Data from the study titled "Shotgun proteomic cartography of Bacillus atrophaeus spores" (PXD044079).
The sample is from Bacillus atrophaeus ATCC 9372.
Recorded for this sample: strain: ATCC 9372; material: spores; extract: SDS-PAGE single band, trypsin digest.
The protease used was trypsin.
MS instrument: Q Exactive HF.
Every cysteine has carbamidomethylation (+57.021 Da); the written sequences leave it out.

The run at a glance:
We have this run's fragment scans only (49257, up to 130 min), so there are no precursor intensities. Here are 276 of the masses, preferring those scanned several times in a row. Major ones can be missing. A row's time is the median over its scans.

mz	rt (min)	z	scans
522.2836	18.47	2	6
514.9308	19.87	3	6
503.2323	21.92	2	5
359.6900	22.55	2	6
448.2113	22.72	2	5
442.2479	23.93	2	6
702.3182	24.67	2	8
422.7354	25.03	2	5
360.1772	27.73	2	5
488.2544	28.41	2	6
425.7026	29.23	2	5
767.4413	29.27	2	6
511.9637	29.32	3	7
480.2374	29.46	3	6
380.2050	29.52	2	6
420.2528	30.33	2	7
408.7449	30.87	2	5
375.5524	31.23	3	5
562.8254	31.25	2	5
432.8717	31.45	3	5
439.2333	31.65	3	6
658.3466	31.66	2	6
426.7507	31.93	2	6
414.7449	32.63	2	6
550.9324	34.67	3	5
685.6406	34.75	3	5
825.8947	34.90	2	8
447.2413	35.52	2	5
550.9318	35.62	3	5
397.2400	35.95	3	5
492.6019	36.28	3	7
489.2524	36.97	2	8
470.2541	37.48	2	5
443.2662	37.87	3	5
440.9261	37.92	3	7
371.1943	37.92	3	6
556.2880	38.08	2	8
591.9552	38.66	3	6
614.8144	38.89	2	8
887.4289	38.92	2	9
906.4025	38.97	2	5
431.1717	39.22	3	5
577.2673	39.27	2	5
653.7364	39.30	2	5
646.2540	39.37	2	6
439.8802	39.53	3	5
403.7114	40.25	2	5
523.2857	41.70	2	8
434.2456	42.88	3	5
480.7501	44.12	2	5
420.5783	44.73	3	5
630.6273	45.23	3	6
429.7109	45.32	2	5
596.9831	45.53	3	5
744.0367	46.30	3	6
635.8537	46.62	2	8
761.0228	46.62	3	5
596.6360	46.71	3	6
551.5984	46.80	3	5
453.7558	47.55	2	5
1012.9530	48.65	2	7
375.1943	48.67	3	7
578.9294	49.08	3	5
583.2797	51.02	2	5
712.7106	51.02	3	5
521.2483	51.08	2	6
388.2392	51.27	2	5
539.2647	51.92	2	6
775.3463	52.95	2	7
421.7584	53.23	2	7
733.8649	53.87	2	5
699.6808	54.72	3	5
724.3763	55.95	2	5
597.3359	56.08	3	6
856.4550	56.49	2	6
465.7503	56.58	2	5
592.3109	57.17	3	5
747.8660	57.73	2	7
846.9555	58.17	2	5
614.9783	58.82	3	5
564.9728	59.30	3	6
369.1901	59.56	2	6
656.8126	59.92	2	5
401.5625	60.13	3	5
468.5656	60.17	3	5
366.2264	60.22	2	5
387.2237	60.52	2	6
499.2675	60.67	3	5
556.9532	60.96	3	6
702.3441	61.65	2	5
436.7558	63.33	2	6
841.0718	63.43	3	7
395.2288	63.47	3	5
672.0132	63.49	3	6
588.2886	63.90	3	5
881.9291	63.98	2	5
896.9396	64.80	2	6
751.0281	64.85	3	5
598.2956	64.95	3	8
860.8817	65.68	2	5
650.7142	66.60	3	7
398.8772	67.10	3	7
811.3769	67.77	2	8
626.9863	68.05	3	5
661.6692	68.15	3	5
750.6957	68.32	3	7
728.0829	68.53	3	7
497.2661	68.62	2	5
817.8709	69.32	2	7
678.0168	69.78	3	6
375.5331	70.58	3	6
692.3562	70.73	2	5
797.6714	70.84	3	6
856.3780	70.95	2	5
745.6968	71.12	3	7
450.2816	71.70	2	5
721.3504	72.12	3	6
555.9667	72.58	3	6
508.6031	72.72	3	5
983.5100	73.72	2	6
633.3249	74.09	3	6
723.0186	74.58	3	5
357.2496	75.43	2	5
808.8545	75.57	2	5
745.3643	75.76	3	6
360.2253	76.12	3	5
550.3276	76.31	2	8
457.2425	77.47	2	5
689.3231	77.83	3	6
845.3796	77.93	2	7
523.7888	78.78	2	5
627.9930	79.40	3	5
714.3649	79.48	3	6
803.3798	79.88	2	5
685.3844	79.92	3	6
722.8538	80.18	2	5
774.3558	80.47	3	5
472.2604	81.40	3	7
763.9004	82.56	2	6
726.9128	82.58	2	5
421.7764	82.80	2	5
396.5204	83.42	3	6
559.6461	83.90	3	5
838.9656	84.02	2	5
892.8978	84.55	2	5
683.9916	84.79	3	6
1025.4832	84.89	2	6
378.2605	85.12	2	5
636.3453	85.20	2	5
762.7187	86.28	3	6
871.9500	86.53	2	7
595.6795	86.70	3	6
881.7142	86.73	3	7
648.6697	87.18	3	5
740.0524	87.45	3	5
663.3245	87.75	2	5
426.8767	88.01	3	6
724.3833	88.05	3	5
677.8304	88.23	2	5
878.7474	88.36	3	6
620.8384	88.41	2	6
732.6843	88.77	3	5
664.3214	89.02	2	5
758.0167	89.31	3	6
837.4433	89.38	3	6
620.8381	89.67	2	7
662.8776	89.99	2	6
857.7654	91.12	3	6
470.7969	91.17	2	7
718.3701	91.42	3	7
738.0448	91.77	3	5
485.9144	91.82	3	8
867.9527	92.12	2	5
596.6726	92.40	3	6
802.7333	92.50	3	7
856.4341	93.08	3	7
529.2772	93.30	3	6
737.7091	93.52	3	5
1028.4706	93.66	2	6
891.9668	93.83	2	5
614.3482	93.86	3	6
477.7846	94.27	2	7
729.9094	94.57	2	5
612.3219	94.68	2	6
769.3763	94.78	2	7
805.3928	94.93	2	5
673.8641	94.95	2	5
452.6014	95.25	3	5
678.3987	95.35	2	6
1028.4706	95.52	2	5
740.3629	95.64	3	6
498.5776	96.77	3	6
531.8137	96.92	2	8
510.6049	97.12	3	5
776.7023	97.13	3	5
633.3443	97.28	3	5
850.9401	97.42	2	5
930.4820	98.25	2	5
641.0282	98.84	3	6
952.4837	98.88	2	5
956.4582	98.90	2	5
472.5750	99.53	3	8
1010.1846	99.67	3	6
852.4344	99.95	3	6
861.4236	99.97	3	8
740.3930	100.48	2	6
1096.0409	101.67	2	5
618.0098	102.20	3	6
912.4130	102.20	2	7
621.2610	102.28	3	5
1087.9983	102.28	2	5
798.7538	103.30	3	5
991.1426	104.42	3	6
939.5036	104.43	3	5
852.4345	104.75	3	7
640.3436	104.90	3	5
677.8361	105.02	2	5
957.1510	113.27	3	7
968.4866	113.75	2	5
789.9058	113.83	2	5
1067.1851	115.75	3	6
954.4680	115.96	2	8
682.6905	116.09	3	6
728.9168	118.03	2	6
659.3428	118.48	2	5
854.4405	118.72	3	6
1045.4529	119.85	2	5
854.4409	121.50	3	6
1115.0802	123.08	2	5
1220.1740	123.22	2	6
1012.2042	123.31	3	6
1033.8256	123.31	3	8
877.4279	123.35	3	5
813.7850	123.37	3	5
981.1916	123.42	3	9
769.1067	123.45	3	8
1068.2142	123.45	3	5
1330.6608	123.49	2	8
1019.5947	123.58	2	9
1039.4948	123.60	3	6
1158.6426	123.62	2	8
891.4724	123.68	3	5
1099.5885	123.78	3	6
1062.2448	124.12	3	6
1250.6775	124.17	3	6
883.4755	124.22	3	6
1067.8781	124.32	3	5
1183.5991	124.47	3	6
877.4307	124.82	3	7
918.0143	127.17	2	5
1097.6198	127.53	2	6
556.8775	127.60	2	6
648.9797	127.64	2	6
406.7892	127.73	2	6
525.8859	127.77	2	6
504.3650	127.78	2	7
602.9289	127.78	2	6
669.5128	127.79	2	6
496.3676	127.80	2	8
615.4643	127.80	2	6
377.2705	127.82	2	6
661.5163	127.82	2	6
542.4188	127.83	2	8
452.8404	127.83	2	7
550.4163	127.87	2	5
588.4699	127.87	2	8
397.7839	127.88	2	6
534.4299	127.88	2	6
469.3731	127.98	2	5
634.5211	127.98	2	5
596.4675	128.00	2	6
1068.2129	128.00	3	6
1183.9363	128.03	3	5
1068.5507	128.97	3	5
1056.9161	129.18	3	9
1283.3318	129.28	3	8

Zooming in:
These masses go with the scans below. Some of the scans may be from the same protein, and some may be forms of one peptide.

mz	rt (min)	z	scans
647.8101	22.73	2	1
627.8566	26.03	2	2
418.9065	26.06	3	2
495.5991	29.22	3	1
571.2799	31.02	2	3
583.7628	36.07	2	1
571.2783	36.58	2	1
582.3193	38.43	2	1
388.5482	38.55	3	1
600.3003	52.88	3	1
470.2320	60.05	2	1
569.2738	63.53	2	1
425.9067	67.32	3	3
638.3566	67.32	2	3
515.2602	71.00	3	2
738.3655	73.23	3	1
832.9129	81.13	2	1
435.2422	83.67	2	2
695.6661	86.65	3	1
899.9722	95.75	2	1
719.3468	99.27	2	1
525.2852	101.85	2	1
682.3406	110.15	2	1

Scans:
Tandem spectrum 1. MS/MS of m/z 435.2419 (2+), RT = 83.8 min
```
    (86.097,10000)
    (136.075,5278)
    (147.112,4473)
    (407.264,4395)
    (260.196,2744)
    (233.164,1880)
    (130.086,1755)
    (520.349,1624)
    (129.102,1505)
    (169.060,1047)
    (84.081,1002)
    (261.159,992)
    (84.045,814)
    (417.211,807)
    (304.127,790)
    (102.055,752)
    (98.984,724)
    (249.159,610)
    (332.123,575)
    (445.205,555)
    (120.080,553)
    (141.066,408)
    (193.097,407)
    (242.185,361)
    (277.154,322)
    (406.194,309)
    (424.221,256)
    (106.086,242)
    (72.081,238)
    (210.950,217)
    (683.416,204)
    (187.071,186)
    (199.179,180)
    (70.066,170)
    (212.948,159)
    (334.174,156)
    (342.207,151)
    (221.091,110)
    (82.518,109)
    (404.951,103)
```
Fragment assignments: y1+ 147.112; y2+ 260.196; y3+ 407.264; y4+ 520.349; y5+ 683.416; y5++ 342.207; b2+ 187.071; y1-H2O+ 129.102; y1-NH3+ 130.086; y2-H2O+ 242.185; b2-H2O+ 169.060; b3-H2O+ 332.123; b4-H2O+ 445.205; a1+ 102.055; internal GY-CO 193.097; internal GY 221.091; internal LF-CO 233.164; internal YL-CO 249.159; internal LF 261.159; internal YL 277.154; internal GYL 334.174; internal YLF 424.221; imm. E-H2O 84.045; imm. K-NH3 84.081; imm. L/I 86.097; imm. F 120.080; imm. Y 136.075
Candidate sequences:
1) EGYLFIK, very high

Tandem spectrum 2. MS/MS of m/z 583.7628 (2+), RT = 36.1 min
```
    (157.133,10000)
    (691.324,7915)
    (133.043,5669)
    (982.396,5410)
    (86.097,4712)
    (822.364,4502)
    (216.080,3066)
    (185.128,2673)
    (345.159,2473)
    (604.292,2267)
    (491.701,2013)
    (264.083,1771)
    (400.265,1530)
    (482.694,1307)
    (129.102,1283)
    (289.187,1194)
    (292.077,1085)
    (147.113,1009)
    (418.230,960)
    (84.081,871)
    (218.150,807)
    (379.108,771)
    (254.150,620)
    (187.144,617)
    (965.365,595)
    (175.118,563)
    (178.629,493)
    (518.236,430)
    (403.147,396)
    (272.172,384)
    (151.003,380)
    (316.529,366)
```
Fragment assignments: y1+ 147.113; y2+ 218.150; y3+ 289.187; y4+ 418.230; y6+ 604.292; y7+ 691.324; y8+ 822.364; y9+ 982.396; y9++ 491.701; b2+ 185.128; b3+ 345.159; y1-H2O+ 129.102; y9-NH3+ 965.365; y9-H2O++ 482.694; a2+ 157.133; internal CM-CO 264.083; internal CM 292.077; internal CMS 379.108; internal SGEE 403.147; imm. K-NH3 84.081; imm. L/I 86.097; imm. C(cam) 133.043
Candidate sequences:
1) AICMSGEEAAK, very high

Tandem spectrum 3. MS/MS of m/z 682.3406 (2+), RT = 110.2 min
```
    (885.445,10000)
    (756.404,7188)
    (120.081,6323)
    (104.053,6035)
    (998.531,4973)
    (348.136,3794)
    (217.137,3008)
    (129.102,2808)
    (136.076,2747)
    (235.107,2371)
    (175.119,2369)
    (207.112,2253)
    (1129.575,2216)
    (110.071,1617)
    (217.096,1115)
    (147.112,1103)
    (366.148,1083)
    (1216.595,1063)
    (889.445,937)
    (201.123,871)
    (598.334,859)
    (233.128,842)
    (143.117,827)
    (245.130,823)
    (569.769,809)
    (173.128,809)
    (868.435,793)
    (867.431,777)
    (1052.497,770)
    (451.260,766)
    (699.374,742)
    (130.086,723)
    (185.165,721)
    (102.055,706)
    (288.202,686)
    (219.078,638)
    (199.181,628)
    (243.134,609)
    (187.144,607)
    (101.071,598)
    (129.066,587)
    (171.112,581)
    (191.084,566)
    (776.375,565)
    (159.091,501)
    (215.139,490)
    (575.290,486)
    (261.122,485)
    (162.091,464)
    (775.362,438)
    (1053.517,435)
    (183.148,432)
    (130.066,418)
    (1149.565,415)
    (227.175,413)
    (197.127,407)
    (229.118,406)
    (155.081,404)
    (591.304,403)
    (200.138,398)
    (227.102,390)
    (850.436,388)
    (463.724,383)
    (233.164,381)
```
Fragment assignments: y1+ 175.119; y2+ 288.202; y3+ 451.260; y4+ 598.334; y5+ 699.374; y6+ 756.404; y7+ 885.445; y8+ 998.531; y9+ 1129.575; y10+ 1216.595; b2+ 235.107; b3+ 366.148; y7-H2O+ 867.431; b2-H2O+ 217.096; b3-H2O+ 348.136; a2+ 207.112; internal SM-CO 191.084; internal IE-CO 215.139; internal MI-CO 217.137; internal SM 219.078; internal IE 243.134; internal MI 245.130; imm. E 102.055; imm. M 104.053; imm. F 120.081; imm. Y 136.076; y7-H2O+ M+1 868.435
Candidate sequences:
1) FSMIEGTFYLR, very high

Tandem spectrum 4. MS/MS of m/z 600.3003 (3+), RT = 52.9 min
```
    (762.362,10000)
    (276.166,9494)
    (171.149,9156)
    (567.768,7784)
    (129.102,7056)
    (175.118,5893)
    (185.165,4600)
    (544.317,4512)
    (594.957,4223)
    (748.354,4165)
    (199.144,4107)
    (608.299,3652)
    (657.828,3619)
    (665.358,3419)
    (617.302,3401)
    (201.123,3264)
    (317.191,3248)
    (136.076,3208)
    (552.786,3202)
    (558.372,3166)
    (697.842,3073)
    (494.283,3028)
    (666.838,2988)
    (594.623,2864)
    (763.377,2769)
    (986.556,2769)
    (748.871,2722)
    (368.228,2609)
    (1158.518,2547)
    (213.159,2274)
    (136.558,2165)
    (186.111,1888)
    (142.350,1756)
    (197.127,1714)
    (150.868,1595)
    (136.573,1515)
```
Fragment assignments: y1+ 175.118; y2+ 276.166; y5+ 665.358; y10++ 657.828; b9++ 567.768; b11++ 697.842; b12++ 762.362; p-NH3+++ 594.623; imm. Y 136.076; p-NH3+++ M+1 594.957
Candidate sequences:
1) NRVDRYQSDLFETR, high

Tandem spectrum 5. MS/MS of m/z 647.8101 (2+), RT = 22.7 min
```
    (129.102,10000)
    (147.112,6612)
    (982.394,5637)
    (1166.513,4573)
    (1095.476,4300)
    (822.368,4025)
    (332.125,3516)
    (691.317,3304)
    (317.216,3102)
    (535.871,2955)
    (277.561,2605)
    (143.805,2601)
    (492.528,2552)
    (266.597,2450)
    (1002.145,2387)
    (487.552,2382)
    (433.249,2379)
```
Compared with scan 2, this peptide measures about 128.09 Da heavier. Shared peaks include scan 2's y1+, y8+ and y9+.
Fragment assignments: y1+ 147.112; y8+ 822.368; y9+ 982.394; y10+ 1095.476; y11+ 1166.513; y1-H2O+ 129.102
Candidate sequences:
1) KAICMSGEEAAK, very high

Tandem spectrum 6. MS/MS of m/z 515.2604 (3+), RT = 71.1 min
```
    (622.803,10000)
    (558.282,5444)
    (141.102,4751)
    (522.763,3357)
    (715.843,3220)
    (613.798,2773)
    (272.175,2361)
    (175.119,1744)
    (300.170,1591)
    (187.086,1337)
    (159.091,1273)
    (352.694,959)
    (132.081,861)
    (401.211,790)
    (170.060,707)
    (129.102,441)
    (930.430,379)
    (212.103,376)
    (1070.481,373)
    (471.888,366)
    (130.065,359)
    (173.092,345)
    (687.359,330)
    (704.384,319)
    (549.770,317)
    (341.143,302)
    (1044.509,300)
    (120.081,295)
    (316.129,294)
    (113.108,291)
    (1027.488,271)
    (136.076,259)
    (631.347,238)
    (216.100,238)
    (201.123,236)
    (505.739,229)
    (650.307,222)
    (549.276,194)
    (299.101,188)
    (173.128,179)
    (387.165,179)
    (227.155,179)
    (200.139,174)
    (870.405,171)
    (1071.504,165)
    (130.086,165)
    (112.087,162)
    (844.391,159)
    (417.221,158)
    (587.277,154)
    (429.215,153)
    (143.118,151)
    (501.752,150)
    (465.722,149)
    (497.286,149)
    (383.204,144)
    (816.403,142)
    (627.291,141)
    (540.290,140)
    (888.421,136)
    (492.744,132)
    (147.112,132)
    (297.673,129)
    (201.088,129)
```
Fragment assignments: y1+ 175.119; y3+ 401.211; y5+ 704.384; y5++ 352.694; y8++ 522.763; y9++ 558.282; y10++ 622.803; y11++ 715.843; b2+ 300.170; b3+ 429.215; y3-H2O+ 383.204; y4-NH3+ 540.290; y5-NH3+ 687.359; y6-NH3+ 816.403; y7-NH3++ 465.722; y8-NH3+ 1027.488; y9-H2O++ 549.276; y9-NH3++ 549.770; y10-H2O++ 613.798; a2+ 272.175; internal EA-CO 173.092; internal EA 201.088; internal PN 212.103; internal WE 316.129; internal PNE 341.143; internal WEA 387.165; imm. R-NH3 112.087; imm. F 120.081; imm. W 159.091
Candidate sequences:
1) LWEAPNEFRPER, very high

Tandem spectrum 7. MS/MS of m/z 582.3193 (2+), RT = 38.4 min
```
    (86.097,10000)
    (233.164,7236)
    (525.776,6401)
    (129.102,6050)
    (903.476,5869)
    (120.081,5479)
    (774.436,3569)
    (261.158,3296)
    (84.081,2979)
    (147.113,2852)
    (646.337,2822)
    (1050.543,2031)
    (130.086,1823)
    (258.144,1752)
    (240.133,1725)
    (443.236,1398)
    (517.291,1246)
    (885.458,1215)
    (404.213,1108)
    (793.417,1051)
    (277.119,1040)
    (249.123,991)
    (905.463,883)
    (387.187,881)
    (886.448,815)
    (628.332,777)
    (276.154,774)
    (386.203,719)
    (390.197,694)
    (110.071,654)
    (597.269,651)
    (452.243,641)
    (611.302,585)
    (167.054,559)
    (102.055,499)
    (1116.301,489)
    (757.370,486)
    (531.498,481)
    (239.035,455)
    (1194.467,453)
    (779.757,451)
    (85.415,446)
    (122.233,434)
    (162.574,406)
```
Fragment assignments: y1+ 147.113; y2+ 276.154; y3+ 404.213; y4+ 517.291; y5+ 646.337; y6+ 774.436; y7+ 903.476; y7++ 452.243; y8+ 1050.543; y8++ 525.776; b2+ 261.158; b3+ 390.197; y1-H2O+ 129.102; y1-NH3+ 130.086; y2-H2O+ 258.144; y3-H2O+ 386.203; y3-NH3+ 387.187; y5-H2O+ 628.332; y7-H2O+ 885.458; y7-NH3+ 886.448; y7-H2O++ 443.236; a2+ 233.164; internal FE-CO 249.123; internal FE 277.119; imm. K-NH3 84.081; imm. L/I 86.097; imm. E 102.055; imm. F 120.081
Candidate sequences:
1) IFEKEIQEK, very high

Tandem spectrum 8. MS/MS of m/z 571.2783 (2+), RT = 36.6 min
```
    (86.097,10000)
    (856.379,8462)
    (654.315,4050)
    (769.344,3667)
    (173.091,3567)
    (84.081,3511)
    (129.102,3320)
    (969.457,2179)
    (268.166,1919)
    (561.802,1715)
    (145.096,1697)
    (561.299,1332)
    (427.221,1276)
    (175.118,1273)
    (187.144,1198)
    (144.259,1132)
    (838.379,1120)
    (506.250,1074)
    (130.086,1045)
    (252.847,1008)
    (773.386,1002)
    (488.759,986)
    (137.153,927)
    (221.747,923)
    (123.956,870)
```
Fragment assignments: y1+ 175.118; y6+ 654.315; y7+ 769.344; y8+ 856.379; y9+ 969.457; b2+ 173.091; b3-H2O+ 268.166; a2+ 145.096; imm. L/I 86.097
Candidate sequences:
1) ATISDGTYSAR, very high

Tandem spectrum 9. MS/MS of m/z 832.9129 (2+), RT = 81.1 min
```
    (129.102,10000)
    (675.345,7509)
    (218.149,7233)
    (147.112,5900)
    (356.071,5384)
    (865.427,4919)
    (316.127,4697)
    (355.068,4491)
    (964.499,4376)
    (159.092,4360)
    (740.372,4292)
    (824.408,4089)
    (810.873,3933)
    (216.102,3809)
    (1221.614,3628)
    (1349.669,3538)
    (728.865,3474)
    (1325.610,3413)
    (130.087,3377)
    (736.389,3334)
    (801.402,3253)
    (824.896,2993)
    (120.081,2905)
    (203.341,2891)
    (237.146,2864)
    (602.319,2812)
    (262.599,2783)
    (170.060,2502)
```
Fragment assignments: y1+ 147.112; y2+ 218.149; y6+ 736.389; y7+ 865.427; y8+ 964.499; y10+ 1221.614; y12+ 1349.669; y12++ 675.345; b2+ 316.127; y1-H2O+ 129.102; y1-NH3+ 130.087; y10-H2O++ 602.319; imm. F 120.081; imm. W 159.092
Candidate sequences:
1) WEGAEKVELFEEAK, very high

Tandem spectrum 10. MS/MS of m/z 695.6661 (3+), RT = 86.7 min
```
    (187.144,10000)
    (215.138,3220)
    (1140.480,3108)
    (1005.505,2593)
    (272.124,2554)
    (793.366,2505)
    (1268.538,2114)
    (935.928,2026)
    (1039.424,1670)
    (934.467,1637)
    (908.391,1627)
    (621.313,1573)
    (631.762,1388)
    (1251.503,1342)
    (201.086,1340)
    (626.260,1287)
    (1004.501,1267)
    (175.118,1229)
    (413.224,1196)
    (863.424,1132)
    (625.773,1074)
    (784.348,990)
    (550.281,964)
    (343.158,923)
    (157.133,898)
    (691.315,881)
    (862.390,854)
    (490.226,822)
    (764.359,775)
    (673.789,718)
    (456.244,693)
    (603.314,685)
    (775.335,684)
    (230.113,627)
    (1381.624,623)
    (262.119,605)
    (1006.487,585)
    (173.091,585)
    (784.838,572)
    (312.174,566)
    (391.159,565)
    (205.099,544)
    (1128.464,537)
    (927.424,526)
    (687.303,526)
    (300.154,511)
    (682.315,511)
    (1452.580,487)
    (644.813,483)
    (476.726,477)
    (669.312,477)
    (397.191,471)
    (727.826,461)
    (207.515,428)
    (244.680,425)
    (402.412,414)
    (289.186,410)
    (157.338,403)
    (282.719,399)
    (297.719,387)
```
Fragment assignments: y1+ 175.118; y2+ 312.174; y3+ 413.224; y4+ 550.281; y5+ 621.313; y7+ 793.366; y7++ 397.191; y8+ 908.391; y9+ 1039.424; y10+ 1140.480; y11+ 1268.538; y12+ 1381.624; y12++ 691.315; y14++ 784.348; y16++ 862.390; y17++ 935.928; b2+ 215.138; y5-H2O+ 603.314; y11-NH3+ 1251.503; y11-H2O++ 625.773; y11-NH3++ 626.260; y12-H2O++ 682.315; y14-H2O++ 775.335; a2+ 187.144; internal QT 230.113; internal GVD 272.124; internal DAI 300.154; internal GVDA 343.158
Candidate sequences:
1) TLFGVDAIQTMDGDAHTHR, very high

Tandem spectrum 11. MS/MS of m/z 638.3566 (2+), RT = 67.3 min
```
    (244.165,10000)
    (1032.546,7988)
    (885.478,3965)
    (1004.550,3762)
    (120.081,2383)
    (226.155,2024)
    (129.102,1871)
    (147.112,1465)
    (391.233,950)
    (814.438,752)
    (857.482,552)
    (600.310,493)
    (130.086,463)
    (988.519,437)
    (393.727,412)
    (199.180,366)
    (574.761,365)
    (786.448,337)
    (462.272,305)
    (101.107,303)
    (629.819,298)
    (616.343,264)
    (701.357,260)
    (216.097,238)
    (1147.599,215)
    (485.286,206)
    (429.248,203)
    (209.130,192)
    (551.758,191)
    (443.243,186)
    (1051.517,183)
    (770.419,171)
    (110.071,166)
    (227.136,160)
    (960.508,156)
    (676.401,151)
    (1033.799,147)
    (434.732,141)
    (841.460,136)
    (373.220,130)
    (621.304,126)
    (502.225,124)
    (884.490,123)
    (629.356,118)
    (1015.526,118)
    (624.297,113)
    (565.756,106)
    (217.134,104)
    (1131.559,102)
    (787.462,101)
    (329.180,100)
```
Fragment assignments: y1+ 147.112; y2+ 244.165; y3+ 391.233; y4+ 462.272; y6+ 676.401; b2+ 216.097; b3+ 329.180; b4+ 485.286; b5+ 600.310; b6+ 701.357; b7+ 814.438; b8+ 885.478; b8++ 443.243; b9+ 1032.546; y1-H2O+ 129.102; y1-NH3+ 130.086; y2-H2O+ 226.155; y2-NH3+ 227.136; y3-H2O+ 373.220; b8-NH3++ 434.732; b9-NH3+ 1015.526; a7+ 786.448; a8+ 857.482; a9+ 1004.550; p-H2O++ 629.356; internal IAFP 429.248; imm. K 101.107; imm. F 120.081
Candidate sequences:
1) TNLRDTIAFPK, very high

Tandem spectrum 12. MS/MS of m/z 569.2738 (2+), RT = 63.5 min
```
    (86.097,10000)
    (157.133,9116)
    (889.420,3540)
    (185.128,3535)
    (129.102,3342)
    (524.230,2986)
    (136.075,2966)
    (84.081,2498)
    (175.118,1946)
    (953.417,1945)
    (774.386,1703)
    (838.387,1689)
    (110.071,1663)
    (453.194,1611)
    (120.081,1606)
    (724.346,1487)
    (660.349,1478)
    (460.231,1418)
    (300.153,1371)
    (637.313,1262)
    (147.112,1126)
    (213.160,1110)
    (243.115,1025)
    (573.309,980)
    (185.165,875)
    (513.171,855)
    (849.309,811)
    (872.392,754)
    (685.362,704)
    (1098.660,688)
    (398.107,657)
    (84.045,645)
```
Fragment assignments: y1+ 175.118; y3+ 453.194; y4+ 524.230; y5+ 637.313; y6+ 724.346; y7+ 838.387; y8+ 953.417; b2+ 185.128; b3+ 300.153; y4-CH4SO+ 460.231; y6-CH4SO+ 660.349; y7-CH4SO+ 774.386; y8-CH4SO+ 889.420; a2+ 157.133; imm. L/I 86.097
Candidate sequences:
1) ALDNSLAMM(ox)R, low
2) ALDNSLAM(ox)MR, low

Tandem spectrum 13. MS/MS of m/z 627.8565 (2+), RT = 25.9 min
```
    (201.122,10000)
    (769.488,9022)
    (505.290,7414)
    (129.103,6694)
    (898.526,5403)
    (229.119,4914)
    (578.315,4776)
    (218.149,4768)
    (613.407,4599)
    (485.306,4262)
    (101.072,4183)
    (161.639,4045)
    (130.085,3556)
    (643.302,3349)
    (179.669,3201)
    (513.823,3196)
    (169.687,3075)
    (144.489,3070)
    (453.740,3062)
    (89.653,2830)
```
Fragment assignments: y2+ 218.149; y5+ 485.306; y6+ 613.407; y8+ 769.488; y9+ 898.526; y11++ 578.315; b2+ 229.119; y1-H2O+ 129.103; y1-NH3+ 130.085; y10-NH3++ 505.290; b9-H2O++ 453.740; a2+ 201.122; imm. Q 101.072
Candidate sequences:
1) VEQEGVKGPIAK, very high

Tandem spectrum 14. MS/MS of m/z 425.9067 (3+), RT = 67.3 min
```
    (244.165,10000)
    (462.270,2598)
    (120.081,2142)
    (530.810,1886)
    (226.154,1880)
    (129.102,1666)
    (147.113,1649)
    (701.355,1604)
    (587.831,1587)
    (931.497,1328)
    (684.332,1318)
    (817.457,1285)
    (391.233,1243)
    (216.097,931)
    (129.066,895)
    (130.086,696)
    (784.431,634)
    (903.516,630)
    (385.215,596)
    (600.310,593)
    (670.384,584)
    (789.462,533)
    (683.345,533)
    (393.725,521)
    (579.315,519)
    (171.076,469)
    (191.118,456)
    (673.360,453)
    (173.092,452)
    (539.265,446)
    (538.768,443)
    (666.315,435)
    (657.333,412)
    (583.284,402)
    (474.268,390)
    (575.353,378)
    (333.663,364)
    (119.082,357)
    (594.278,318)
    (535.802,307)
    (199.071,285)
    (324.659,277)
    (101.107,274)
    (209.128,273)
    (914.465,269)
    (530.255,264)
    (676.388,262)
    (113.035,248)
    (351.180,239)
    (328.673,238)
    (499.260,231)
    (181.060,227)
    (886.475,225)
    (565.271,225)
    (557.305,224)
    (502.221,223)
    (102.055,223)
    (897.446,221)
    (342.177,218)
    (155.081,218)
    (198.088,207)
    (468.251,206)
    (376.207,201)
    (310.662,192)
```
Same neutral mass as scan 11, at another charge and at about the same time. Shared peaks include scan 11's b2+, b5+, b6+, y1+, y2+, y3+ and y4+.
Fragment assignments: y1+ 147.113; y2+ 244.165; y3+ 391.233; y4+ 462.270; y5+ 575.353; y8++ 474.268; y9++ 530.810; y10++ 587.831; b2+ 216.097; b5+ 600.310; b6+ 701.355; b6++ 351.180; y1-H2O+ 129.102; y1-NH3+ 130.086; y2-H2O+ 226.154; y10-NH3++ 579.315; b2-H2O+ 198.088; b2-NH3+ 199.071; b4-NH3+ 468.251; b5-NH3+ 583.284; b6-H2O+ 683.345; b6-NH3+ 684.332; b6-H2O++ 342.177; a6+ 673.360; internal NLRD 499.260; imm. K 101.107; imm. F 120.081
Candidate sequences:
1) TNLRDTIAFPK, very high

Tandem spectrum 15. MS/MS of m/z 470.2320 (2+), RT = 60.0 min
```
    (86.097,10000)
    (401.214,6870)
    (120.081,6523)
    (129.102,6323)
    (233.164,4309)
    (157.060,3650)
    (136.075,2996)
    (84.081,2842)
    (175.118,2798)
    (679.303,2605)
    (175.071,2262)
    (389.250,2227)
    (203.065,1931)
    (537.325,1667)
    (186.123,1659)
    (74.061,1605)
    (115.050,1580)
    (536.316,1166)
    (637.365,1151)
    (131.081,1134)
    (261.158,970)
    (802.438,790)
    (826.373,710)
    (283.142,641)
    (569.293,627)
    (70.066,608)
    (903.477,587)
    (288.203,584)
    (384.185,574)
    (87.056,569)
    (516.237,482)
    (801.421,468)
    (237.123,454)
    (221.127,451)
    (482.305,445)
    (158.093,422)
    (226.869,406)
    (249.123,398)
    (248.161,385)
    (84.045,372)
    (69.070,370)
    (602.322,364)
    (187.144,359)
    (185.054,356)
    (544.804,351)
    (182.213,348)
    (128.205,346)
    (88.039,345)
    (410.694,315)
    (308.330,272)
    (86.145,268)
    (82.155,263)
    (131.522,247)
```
Fragment assignments: y1+ 175.118; y3+ 401.214; y4+ 516.237; y5+ 679.303; y6+ 826.373; b2+ 261.158; y1-NH3+ 158.093; y3-NH3+ 384.185; a2+ 233.164; imm. P 70.066; imm. E-H2O 84.045; imm. L/I 86.097; imm. D 88.039; imm. F 120.081; imm. Y 136.075
Candidate sequences:
1) IFYDPER, very high

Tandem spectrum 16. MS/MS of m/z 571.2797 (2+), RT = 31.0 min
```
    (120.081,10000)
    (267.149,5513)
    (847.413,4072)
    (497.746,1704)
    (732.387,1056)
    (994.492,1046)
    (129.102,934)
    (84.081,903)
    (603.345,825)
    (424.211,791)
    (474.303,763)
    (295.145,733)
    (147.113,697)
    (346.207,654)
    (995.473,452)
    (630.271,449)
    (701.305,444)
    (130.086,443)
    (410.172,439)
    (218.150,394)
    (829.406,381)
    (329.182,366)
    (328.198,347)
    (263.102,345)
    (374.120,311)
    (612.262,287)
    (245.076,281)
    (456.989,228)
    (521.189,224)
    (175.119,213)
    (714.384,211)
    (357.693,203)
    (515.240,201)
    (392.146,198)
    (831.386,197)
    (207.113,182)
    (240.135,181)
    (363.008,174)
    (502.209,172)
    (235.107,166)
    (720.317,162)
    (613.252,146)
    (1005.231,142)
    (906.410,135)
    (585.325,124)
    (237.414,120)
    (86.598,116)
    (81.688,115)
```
Fragment assignments: y1+ 147.113; y2+ 218.150; y3+ 346.207; y4+ 474.303; y5+ 603.345; y6+ 732.387; y7+ 847.413; y7++ 424.211; y8+ 994.492; y8++ 497.746; b2+ 295.145; b3+ 410.172; y1-H2O+ 129.102; y1-NH3+ 130.086; y3-H2O+ 328.198; y3-NH3+ 329.182; y6-H2O+ 714.384; y6-H2O++ 357.693; y7-H2O+ 829.406; b7-H2O+ 906.410; a2+ 267.149; internal FD-CO 235.107; internal DE 245.076; internal FD 263.102; internal DEE 374.120; internal FDE 392.146; internal FDEE 521.189; imm. K-NH3 84.081; imm. F 120.081
Candidate sequences:
1) FFDEEKQAK, very high

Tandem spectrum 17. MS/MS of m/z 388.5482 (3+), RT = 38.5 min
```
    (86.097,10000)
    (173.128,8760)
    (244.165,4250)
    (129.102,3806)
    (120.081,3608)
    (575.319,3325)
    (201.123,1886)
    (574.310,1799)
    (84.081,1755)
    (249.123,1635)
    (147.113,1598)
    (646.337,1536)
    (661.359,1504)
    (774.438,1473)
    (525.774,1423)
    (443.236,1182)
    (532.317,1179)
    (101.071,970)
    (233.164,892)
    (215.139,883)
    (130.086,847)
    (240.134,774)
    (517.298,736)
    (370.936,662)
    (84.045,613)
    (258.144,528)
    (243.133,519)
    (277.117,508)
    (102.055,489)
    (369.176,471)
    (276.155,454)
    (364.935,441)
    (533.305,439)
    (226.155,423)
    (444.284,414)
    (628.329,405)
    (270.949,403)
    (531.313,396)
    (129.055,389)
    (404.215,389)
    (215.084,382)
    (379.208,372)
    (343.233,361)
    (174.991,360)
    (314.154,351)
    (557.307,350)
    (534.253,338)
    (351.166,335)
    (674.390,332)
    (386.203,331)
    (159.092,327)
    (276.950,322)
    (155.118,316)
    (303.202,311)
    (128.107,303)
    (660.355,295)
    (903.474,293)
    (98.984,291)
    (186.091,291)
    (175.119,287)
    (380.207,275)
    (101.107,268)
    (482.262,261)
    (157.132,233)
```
The same neutral mass as scan 7, at another charge and at about the same time. The peaks in common include that scan's y1+, y2+, y3+, y4+, y5+, y6+, y7+ and y8++.
Fragment assignments: y1+ 147.113; y2+ 276.155; y3+ 404.215; y4+ 517.298; y5+ 646.337; y6+ 774.438; y7+ 903.474; y8++ 525.774; y1-H2O+ 129.102; y1-NH3+ 130.086; y2-H2O+ 258.144; y3-H2O+ 386.203; y5-H2O+ 628.329; y6-NH3++ 379.208; y7-H2O++ 443.236; a2+ 233.164; internal FEKE 534.253; imm. E-H2O 84.045; imm. K-NH3 84.081; imm. L/I 86.097; imm. Q 101.071; imm. K 101.107; imm. E 102.055; imm. F 120.081
Candidate sequences:
1) IFEKEIQEK, very high

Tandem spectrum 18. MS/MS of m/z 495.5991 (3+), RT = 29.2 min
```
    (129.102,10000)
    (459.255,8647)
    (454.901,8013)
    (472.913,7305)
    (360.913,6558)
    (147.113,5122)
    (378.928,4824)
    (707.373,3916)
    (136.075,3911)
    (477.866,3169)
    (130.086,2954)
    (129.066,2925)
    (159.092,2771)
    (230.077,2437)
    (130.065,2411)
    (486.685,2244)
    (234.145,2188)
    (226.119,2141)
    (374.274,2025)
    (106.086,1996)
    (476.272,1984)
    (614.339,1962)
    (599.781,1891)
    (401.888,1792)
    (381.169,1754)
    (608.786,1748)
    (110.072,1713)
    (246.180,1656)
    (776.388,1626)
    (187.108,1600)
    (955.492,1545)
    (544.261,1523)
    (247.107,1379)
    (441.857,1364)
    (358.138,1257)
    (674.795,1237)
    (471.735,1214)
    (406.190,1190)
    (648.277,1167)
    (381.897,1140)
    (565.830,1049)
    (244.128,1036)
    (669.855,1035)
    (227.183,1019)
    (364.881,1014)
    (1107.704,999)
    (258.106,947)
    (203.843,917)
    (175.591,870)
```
Fragment assignments: y1+ 147.113; y2+ 234.145; y4+ 459.255; y8++ 476.272; y10++ 614.339; y12++ 707.373; b2+ 129.066; b3+ 258.106; b12++ 669.855; y1-H2O+ 129.102; y1-NH3+ 130.086; imm. H 110.072; imm. Y 136.075
Candidate sequences:
1) AGEYLHNKIPQSK, very high

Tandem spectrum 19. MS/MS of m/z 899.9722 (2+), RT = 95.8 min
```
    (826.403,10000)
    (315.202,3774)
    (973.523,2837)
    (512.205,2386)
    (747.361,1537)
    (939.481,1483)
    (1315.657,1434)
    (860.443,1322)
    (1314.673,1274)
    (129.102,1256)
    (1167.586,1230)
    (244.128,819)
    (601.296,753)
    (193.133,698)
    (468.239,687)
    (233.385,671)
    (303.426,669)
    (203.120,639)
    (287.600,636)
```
Fragment assignments: y3+ 315.202; y7+ 601.296; y9+ 826.403; y10+ 939.481; y12+ 1167.586; y13+ 1314.673; b2+ 244.128; b6+ 747.361; b7+ 860.443; b8+ 973.523; y1-H2O+ 129.102; b4-NH3+ 468.239; internal PQGGGD 512.205
Candidate sequences:
1) KDQLFDLIPQGGGDPAK, very high

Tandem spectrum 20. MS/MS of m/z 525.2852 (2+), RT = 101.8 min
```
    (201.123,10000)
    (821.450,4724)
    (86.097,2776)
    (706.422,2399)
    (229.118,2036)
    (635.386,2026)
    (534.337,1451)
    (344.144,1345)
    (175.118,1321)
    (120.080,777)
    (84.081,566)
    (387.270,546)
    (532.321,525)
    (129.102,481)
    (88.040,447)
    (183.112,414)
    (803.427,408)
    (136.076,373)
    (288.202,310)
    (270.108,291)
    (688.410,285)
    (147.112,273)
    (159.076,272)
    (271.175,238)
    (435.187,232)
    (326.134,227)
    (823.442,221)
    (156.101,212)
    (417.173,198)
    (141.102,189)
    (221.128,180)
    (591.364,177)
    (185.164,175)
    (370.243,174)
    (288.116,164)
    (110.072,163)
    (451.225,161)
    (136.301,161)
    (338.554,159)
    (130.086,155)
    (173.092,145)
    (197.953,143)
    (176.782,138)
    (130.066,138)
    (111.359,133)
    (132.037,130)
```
Fragment assignments: y1+ 175.118; y2+ 288.202; y3+ 387.270; y4+ 534.337; y5+ 635.386; y6+ 706.422; y7+ 821.450; b2+ 229.118; b3+ 344.144; y2-NH3+ 271.175; y3-NH3+ 370.243; y6-H2O+ 688.410; b3-H2O+ 326.134; a1+ 88.040; a2+ 201.123; internal AT 173.092; internal DAT-H2O 270.108; internal DAT 288.116; internal DATF 435.187; imm. L/I 86.097; imm. F 120.080
Candidate sequences:
1) DLDATFVIR, very high

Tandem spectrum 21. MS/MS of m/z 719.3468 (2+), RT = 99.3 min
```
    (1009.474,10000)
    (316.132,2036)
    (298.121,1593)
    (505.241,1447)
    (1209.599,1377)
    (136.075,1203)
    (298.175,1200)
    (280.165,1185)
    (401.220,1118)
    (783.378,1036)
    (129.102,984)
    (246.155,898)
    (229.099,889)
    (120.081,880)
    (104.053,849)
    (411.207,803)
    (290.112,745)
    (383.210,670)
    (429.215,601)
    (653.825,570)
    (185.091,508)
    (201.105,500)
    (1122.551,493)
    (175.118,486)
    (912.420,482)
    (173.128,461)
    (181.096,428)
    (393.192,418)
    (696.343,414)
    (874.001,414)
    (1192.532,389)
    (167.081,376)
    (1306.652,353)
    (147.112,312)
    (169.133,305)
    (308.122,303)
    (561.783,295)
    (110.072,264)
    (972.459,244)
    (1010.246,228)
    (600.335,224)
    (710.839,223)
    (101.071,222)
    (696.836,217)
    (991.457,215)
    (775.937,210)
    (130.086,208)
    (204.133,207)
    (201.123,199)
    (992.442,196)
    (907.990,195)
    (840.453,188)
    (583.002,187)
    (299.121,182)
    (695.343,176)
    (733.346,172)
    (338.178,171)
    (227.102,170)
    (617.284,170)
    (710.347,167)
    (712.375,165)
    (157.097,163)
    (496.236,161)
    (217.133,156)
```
Fragment assignments: y1+ 175.118; y3+ 393.192; y6+ 696.343; y7+ 783.378; y8+ 912.420; y9+ 1009.474; y9++ 505.241; y10+ 1122.551; y10++ 561.783; y11+ 1209.599; y12+ 1306.652; y12++ 653.825; b2+ 229.099; b3+ 316.132; b4+ 429.215; y9-H2O+ 991.457; y9-NH3+ 992.442; y9-H2O++ 496.236; b3-H2O+ 298.121; b4-H2O+ 411.207; a2+ 201.105; a4+ 401.220; p-H2O++ 710.347; p-NH3++ 710.839; internal PS-CO 157.097; internal PS-H2O 167.081; internal SL-CO 173.128; internal PS 185.091; internal SL 201.123; internal PE 227.102; internal PSL-H2O 280.165; internal PSL 298.175; imm. M 104.053; imm. F 120.081
Candidate sequences:
1) MPSLPESGFVMSR, very high

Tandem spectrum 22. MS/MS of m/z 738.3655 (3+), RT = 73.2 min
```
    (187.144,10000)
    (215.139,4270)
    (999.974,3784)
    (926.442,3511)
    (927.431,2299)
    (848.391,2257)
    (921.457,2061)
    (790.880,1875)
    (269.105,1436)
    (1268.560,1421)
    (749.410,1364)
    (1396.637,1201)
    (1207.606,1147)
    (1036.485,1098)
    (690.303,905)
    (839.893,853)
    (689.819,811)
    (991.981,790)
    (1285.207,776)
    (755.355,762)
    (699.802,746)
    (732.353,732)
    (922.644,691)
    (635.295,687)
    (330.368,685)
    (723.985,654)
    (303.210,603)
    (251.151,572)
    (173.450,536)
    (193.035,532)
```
Against scan 10, the neutral mass is about 128.10 Da heavier. Recurring here: that scan's b2+. Moved by the same mass: scan 10's y1+ to 303.210 (y2+ here), y5+ to 749.410 (y6+ here), y7+ to 921.457 (y8+ here), y8+ to 1036.485 (y9+ here), y10+ to 1268.560 (y11+ here).
Fragment assignments: y2+ 303.210; y6+ 749.410; y8+ 921.457; y9+ 1036.485; y11+ 1268.560; y12+ 1396.637; y13++ 755.355; y14++ 790.880; y15++ 848.391; y17++ 926.442; y18++ 999.974; b2+ 215.139; y12-H2O++ 689.819; y12-NH3++ 690.303; y15-NH3++ 839.893; a2+ 187.144; p-H2O+++ 732.353
Candidate sequences:
1) TLFGVDAIQTMDGDAHTHRK, very high

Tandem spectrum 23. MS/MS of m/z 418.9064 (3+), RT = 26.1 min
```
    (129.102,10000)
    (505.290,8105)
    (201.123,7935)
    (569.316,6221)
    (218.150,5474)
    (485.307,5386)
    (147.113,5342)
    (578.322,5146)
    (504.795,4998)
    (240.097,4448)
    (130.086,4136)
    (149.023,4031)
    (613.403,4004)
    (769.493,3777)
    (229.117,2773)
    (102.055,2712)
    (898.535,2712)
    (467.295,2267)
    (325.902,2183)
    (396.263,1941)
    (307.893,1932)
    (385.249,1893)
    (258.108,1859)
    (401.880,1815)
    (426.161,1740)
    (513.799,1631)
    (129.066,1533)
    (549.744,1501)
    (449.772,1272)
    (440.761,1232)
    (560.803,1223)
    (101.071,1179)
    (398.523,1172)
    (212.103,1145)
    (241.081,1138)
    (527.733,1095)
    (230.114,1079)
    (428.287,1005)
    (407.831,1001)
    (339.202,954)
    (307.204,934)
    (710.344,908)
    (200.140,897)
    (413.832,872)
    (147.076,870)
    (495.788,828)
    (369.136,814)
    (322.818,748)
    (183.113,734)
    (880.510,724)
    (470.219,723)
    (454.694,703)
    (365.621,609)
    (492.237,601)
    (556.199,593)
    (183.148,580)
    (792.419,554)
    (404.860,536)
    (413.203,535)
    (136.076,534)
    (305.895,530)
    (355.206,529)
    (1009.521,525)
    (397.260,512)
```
Same neutral mass as scan 13, at another charge and at about the same time. Shared peaks include scan 13's b2+, y2+, y5+, y6+, y8+, y9+ and y11++.
Fragment assignments: y1+ 147.113; y2+ 218.150; y4+ 428.287; y5+ 485.307; y6+ 613.403; y6++ 307.204; y8+ 769.493; y8++ 385.249; y9+ 898.535; y9++ 449.772; y10++ 513.799; y11++ 578.322; b2+ 229.117; y1-H2O+ 129.102; y1-NH3+ 130.086; y2-H2O+ 200.140; y9-H2O++ 440.761; y10-H2O++ 504.795; y10-NH3++ 505.290; y11-H2O++ 569.316; a2+ 201.123; internal EQ-CO 230.114; internal EQ-H2O 240.097; internal EQ 258.108; internal GPIA 339.202; internal KGPI 396.263; imm. Q 101.071; imm. E 102.055
Candidate sequences:
1) VEQEGVKGPIAK, very high

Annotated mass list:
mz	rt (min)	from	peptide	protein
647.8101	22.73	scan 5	KAICMSGEEAAK	Fatty acid beta-hydroxylating cytochrome P450 (A0ABN3ZH56)
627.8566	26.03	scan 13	VEQEGVKGPIAK	aspS
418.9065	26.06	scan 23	VEQEGVKGPIAK	aspS
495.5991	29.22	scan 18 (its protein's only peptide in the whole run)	AGEYLHNKIPQSK	Peroxidase (A0ABM5LTB3) (rests on one peptide)
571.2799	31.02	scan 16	FFDEEKQAK	aspS
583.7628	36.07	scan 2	AICMSGEEAAK	Fatty acid beta-hydroxylating cytochrome P450 (A0ABN3ZH56)
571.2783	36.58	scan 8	ATISDGTYSAR	Bacillopeptidase F (A0ABM5LVV3)
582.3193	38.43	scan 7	IFEKEIQEK	aspS
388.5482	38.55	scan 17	IFEKEIQEK	aspS
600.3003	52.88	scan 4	NRVDRYQSDLFETR	Fatty acid beta-hydroxylating cytochrome P450 (A0ABN3ZH56)
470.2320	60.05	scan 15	IFYDPER	Fatty acid beta-hydroxylating cytochrome P450 (A0ABN3ZH56)
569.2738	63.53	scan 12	ALDNSLAMM(ox)R (site uncertain)	Fatty acid beta-hydroxylating cytochrome P450 (A0ABN3ZH56)
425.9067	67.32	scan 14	TNLRDTIAFPK	aspS
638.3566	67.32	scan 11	TNLRDTIAFPK	aspS
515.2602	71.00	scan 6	LWEAPNEFRPER	Fatty acid beta-hydroxylating cytochrome P450 (A0ABN3ZH56)
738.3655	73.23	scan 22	TLFGVDAIQTMDGDAHTHRK	Fatty acid beta-hydroxylating cytochrome P450 (A0ABN3ZH56)
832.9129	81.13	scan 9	WEGAEKVELFEEAK	Fatty acid beta-hydroxylating cytochrome P450 (A0ABN3ZH56)
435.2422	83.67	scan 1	EGYLFIK	Fatty acid beta-hydroxylating cytochrome P450 (A0ABN3ZH56)
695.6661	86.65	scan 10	TLFGVDAIQTMDGDAHTHR	Fatty acid beta-hydroxylating cytochrome P450 (A0ABN3ZH56)
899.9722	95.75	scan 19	KDQLFDLIPQGGGDPAK	Fatty acid beta-hydroxylating cytochrome P450 (A0ABN3ZH56)
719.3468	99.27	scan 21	MPSLPESGFVMSR	Fatty acid beta-hydroxylating cytochrome P450 (A0ABN3ZH56)
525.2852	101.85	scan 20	DLDATFVIR	Bacillopeptidase F (A0ABM5LVV3)
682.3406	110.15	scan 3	FSMIEGTFYLR	YugN-like family protein (A0ABM5LWA6)

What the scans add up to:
- Scans 1, 2, 4, 5, 6, 9, 10, 12, 15, 19, 21 and 22: 12 peptides of Fatty acid beta-hydroxylating cytochrome P450 (BATR1942_19655, A0ABN3ZH56). These scans cover residues 12-42, 47-65, 79-98, 128-141, 329-340, 345-361 and 402-414 of its 418 residues.
- Scans 7, 11, 13, 14, 16, 17 and 23: 4 peptides of Aspartate--tRNA(Asp/Asn) ligase (aspS, A0ABM5LZS3). These scans cover residues 361-381, 493-501 and 549-559 of its 592 residues.
- Scans 8 and 20: 2 peptides of Bacillopeptidase F (BATR1942_05445, A0ABM5LVV3). These scans cover residues 1285-1295 and 1358-1366 of its 1435 residues.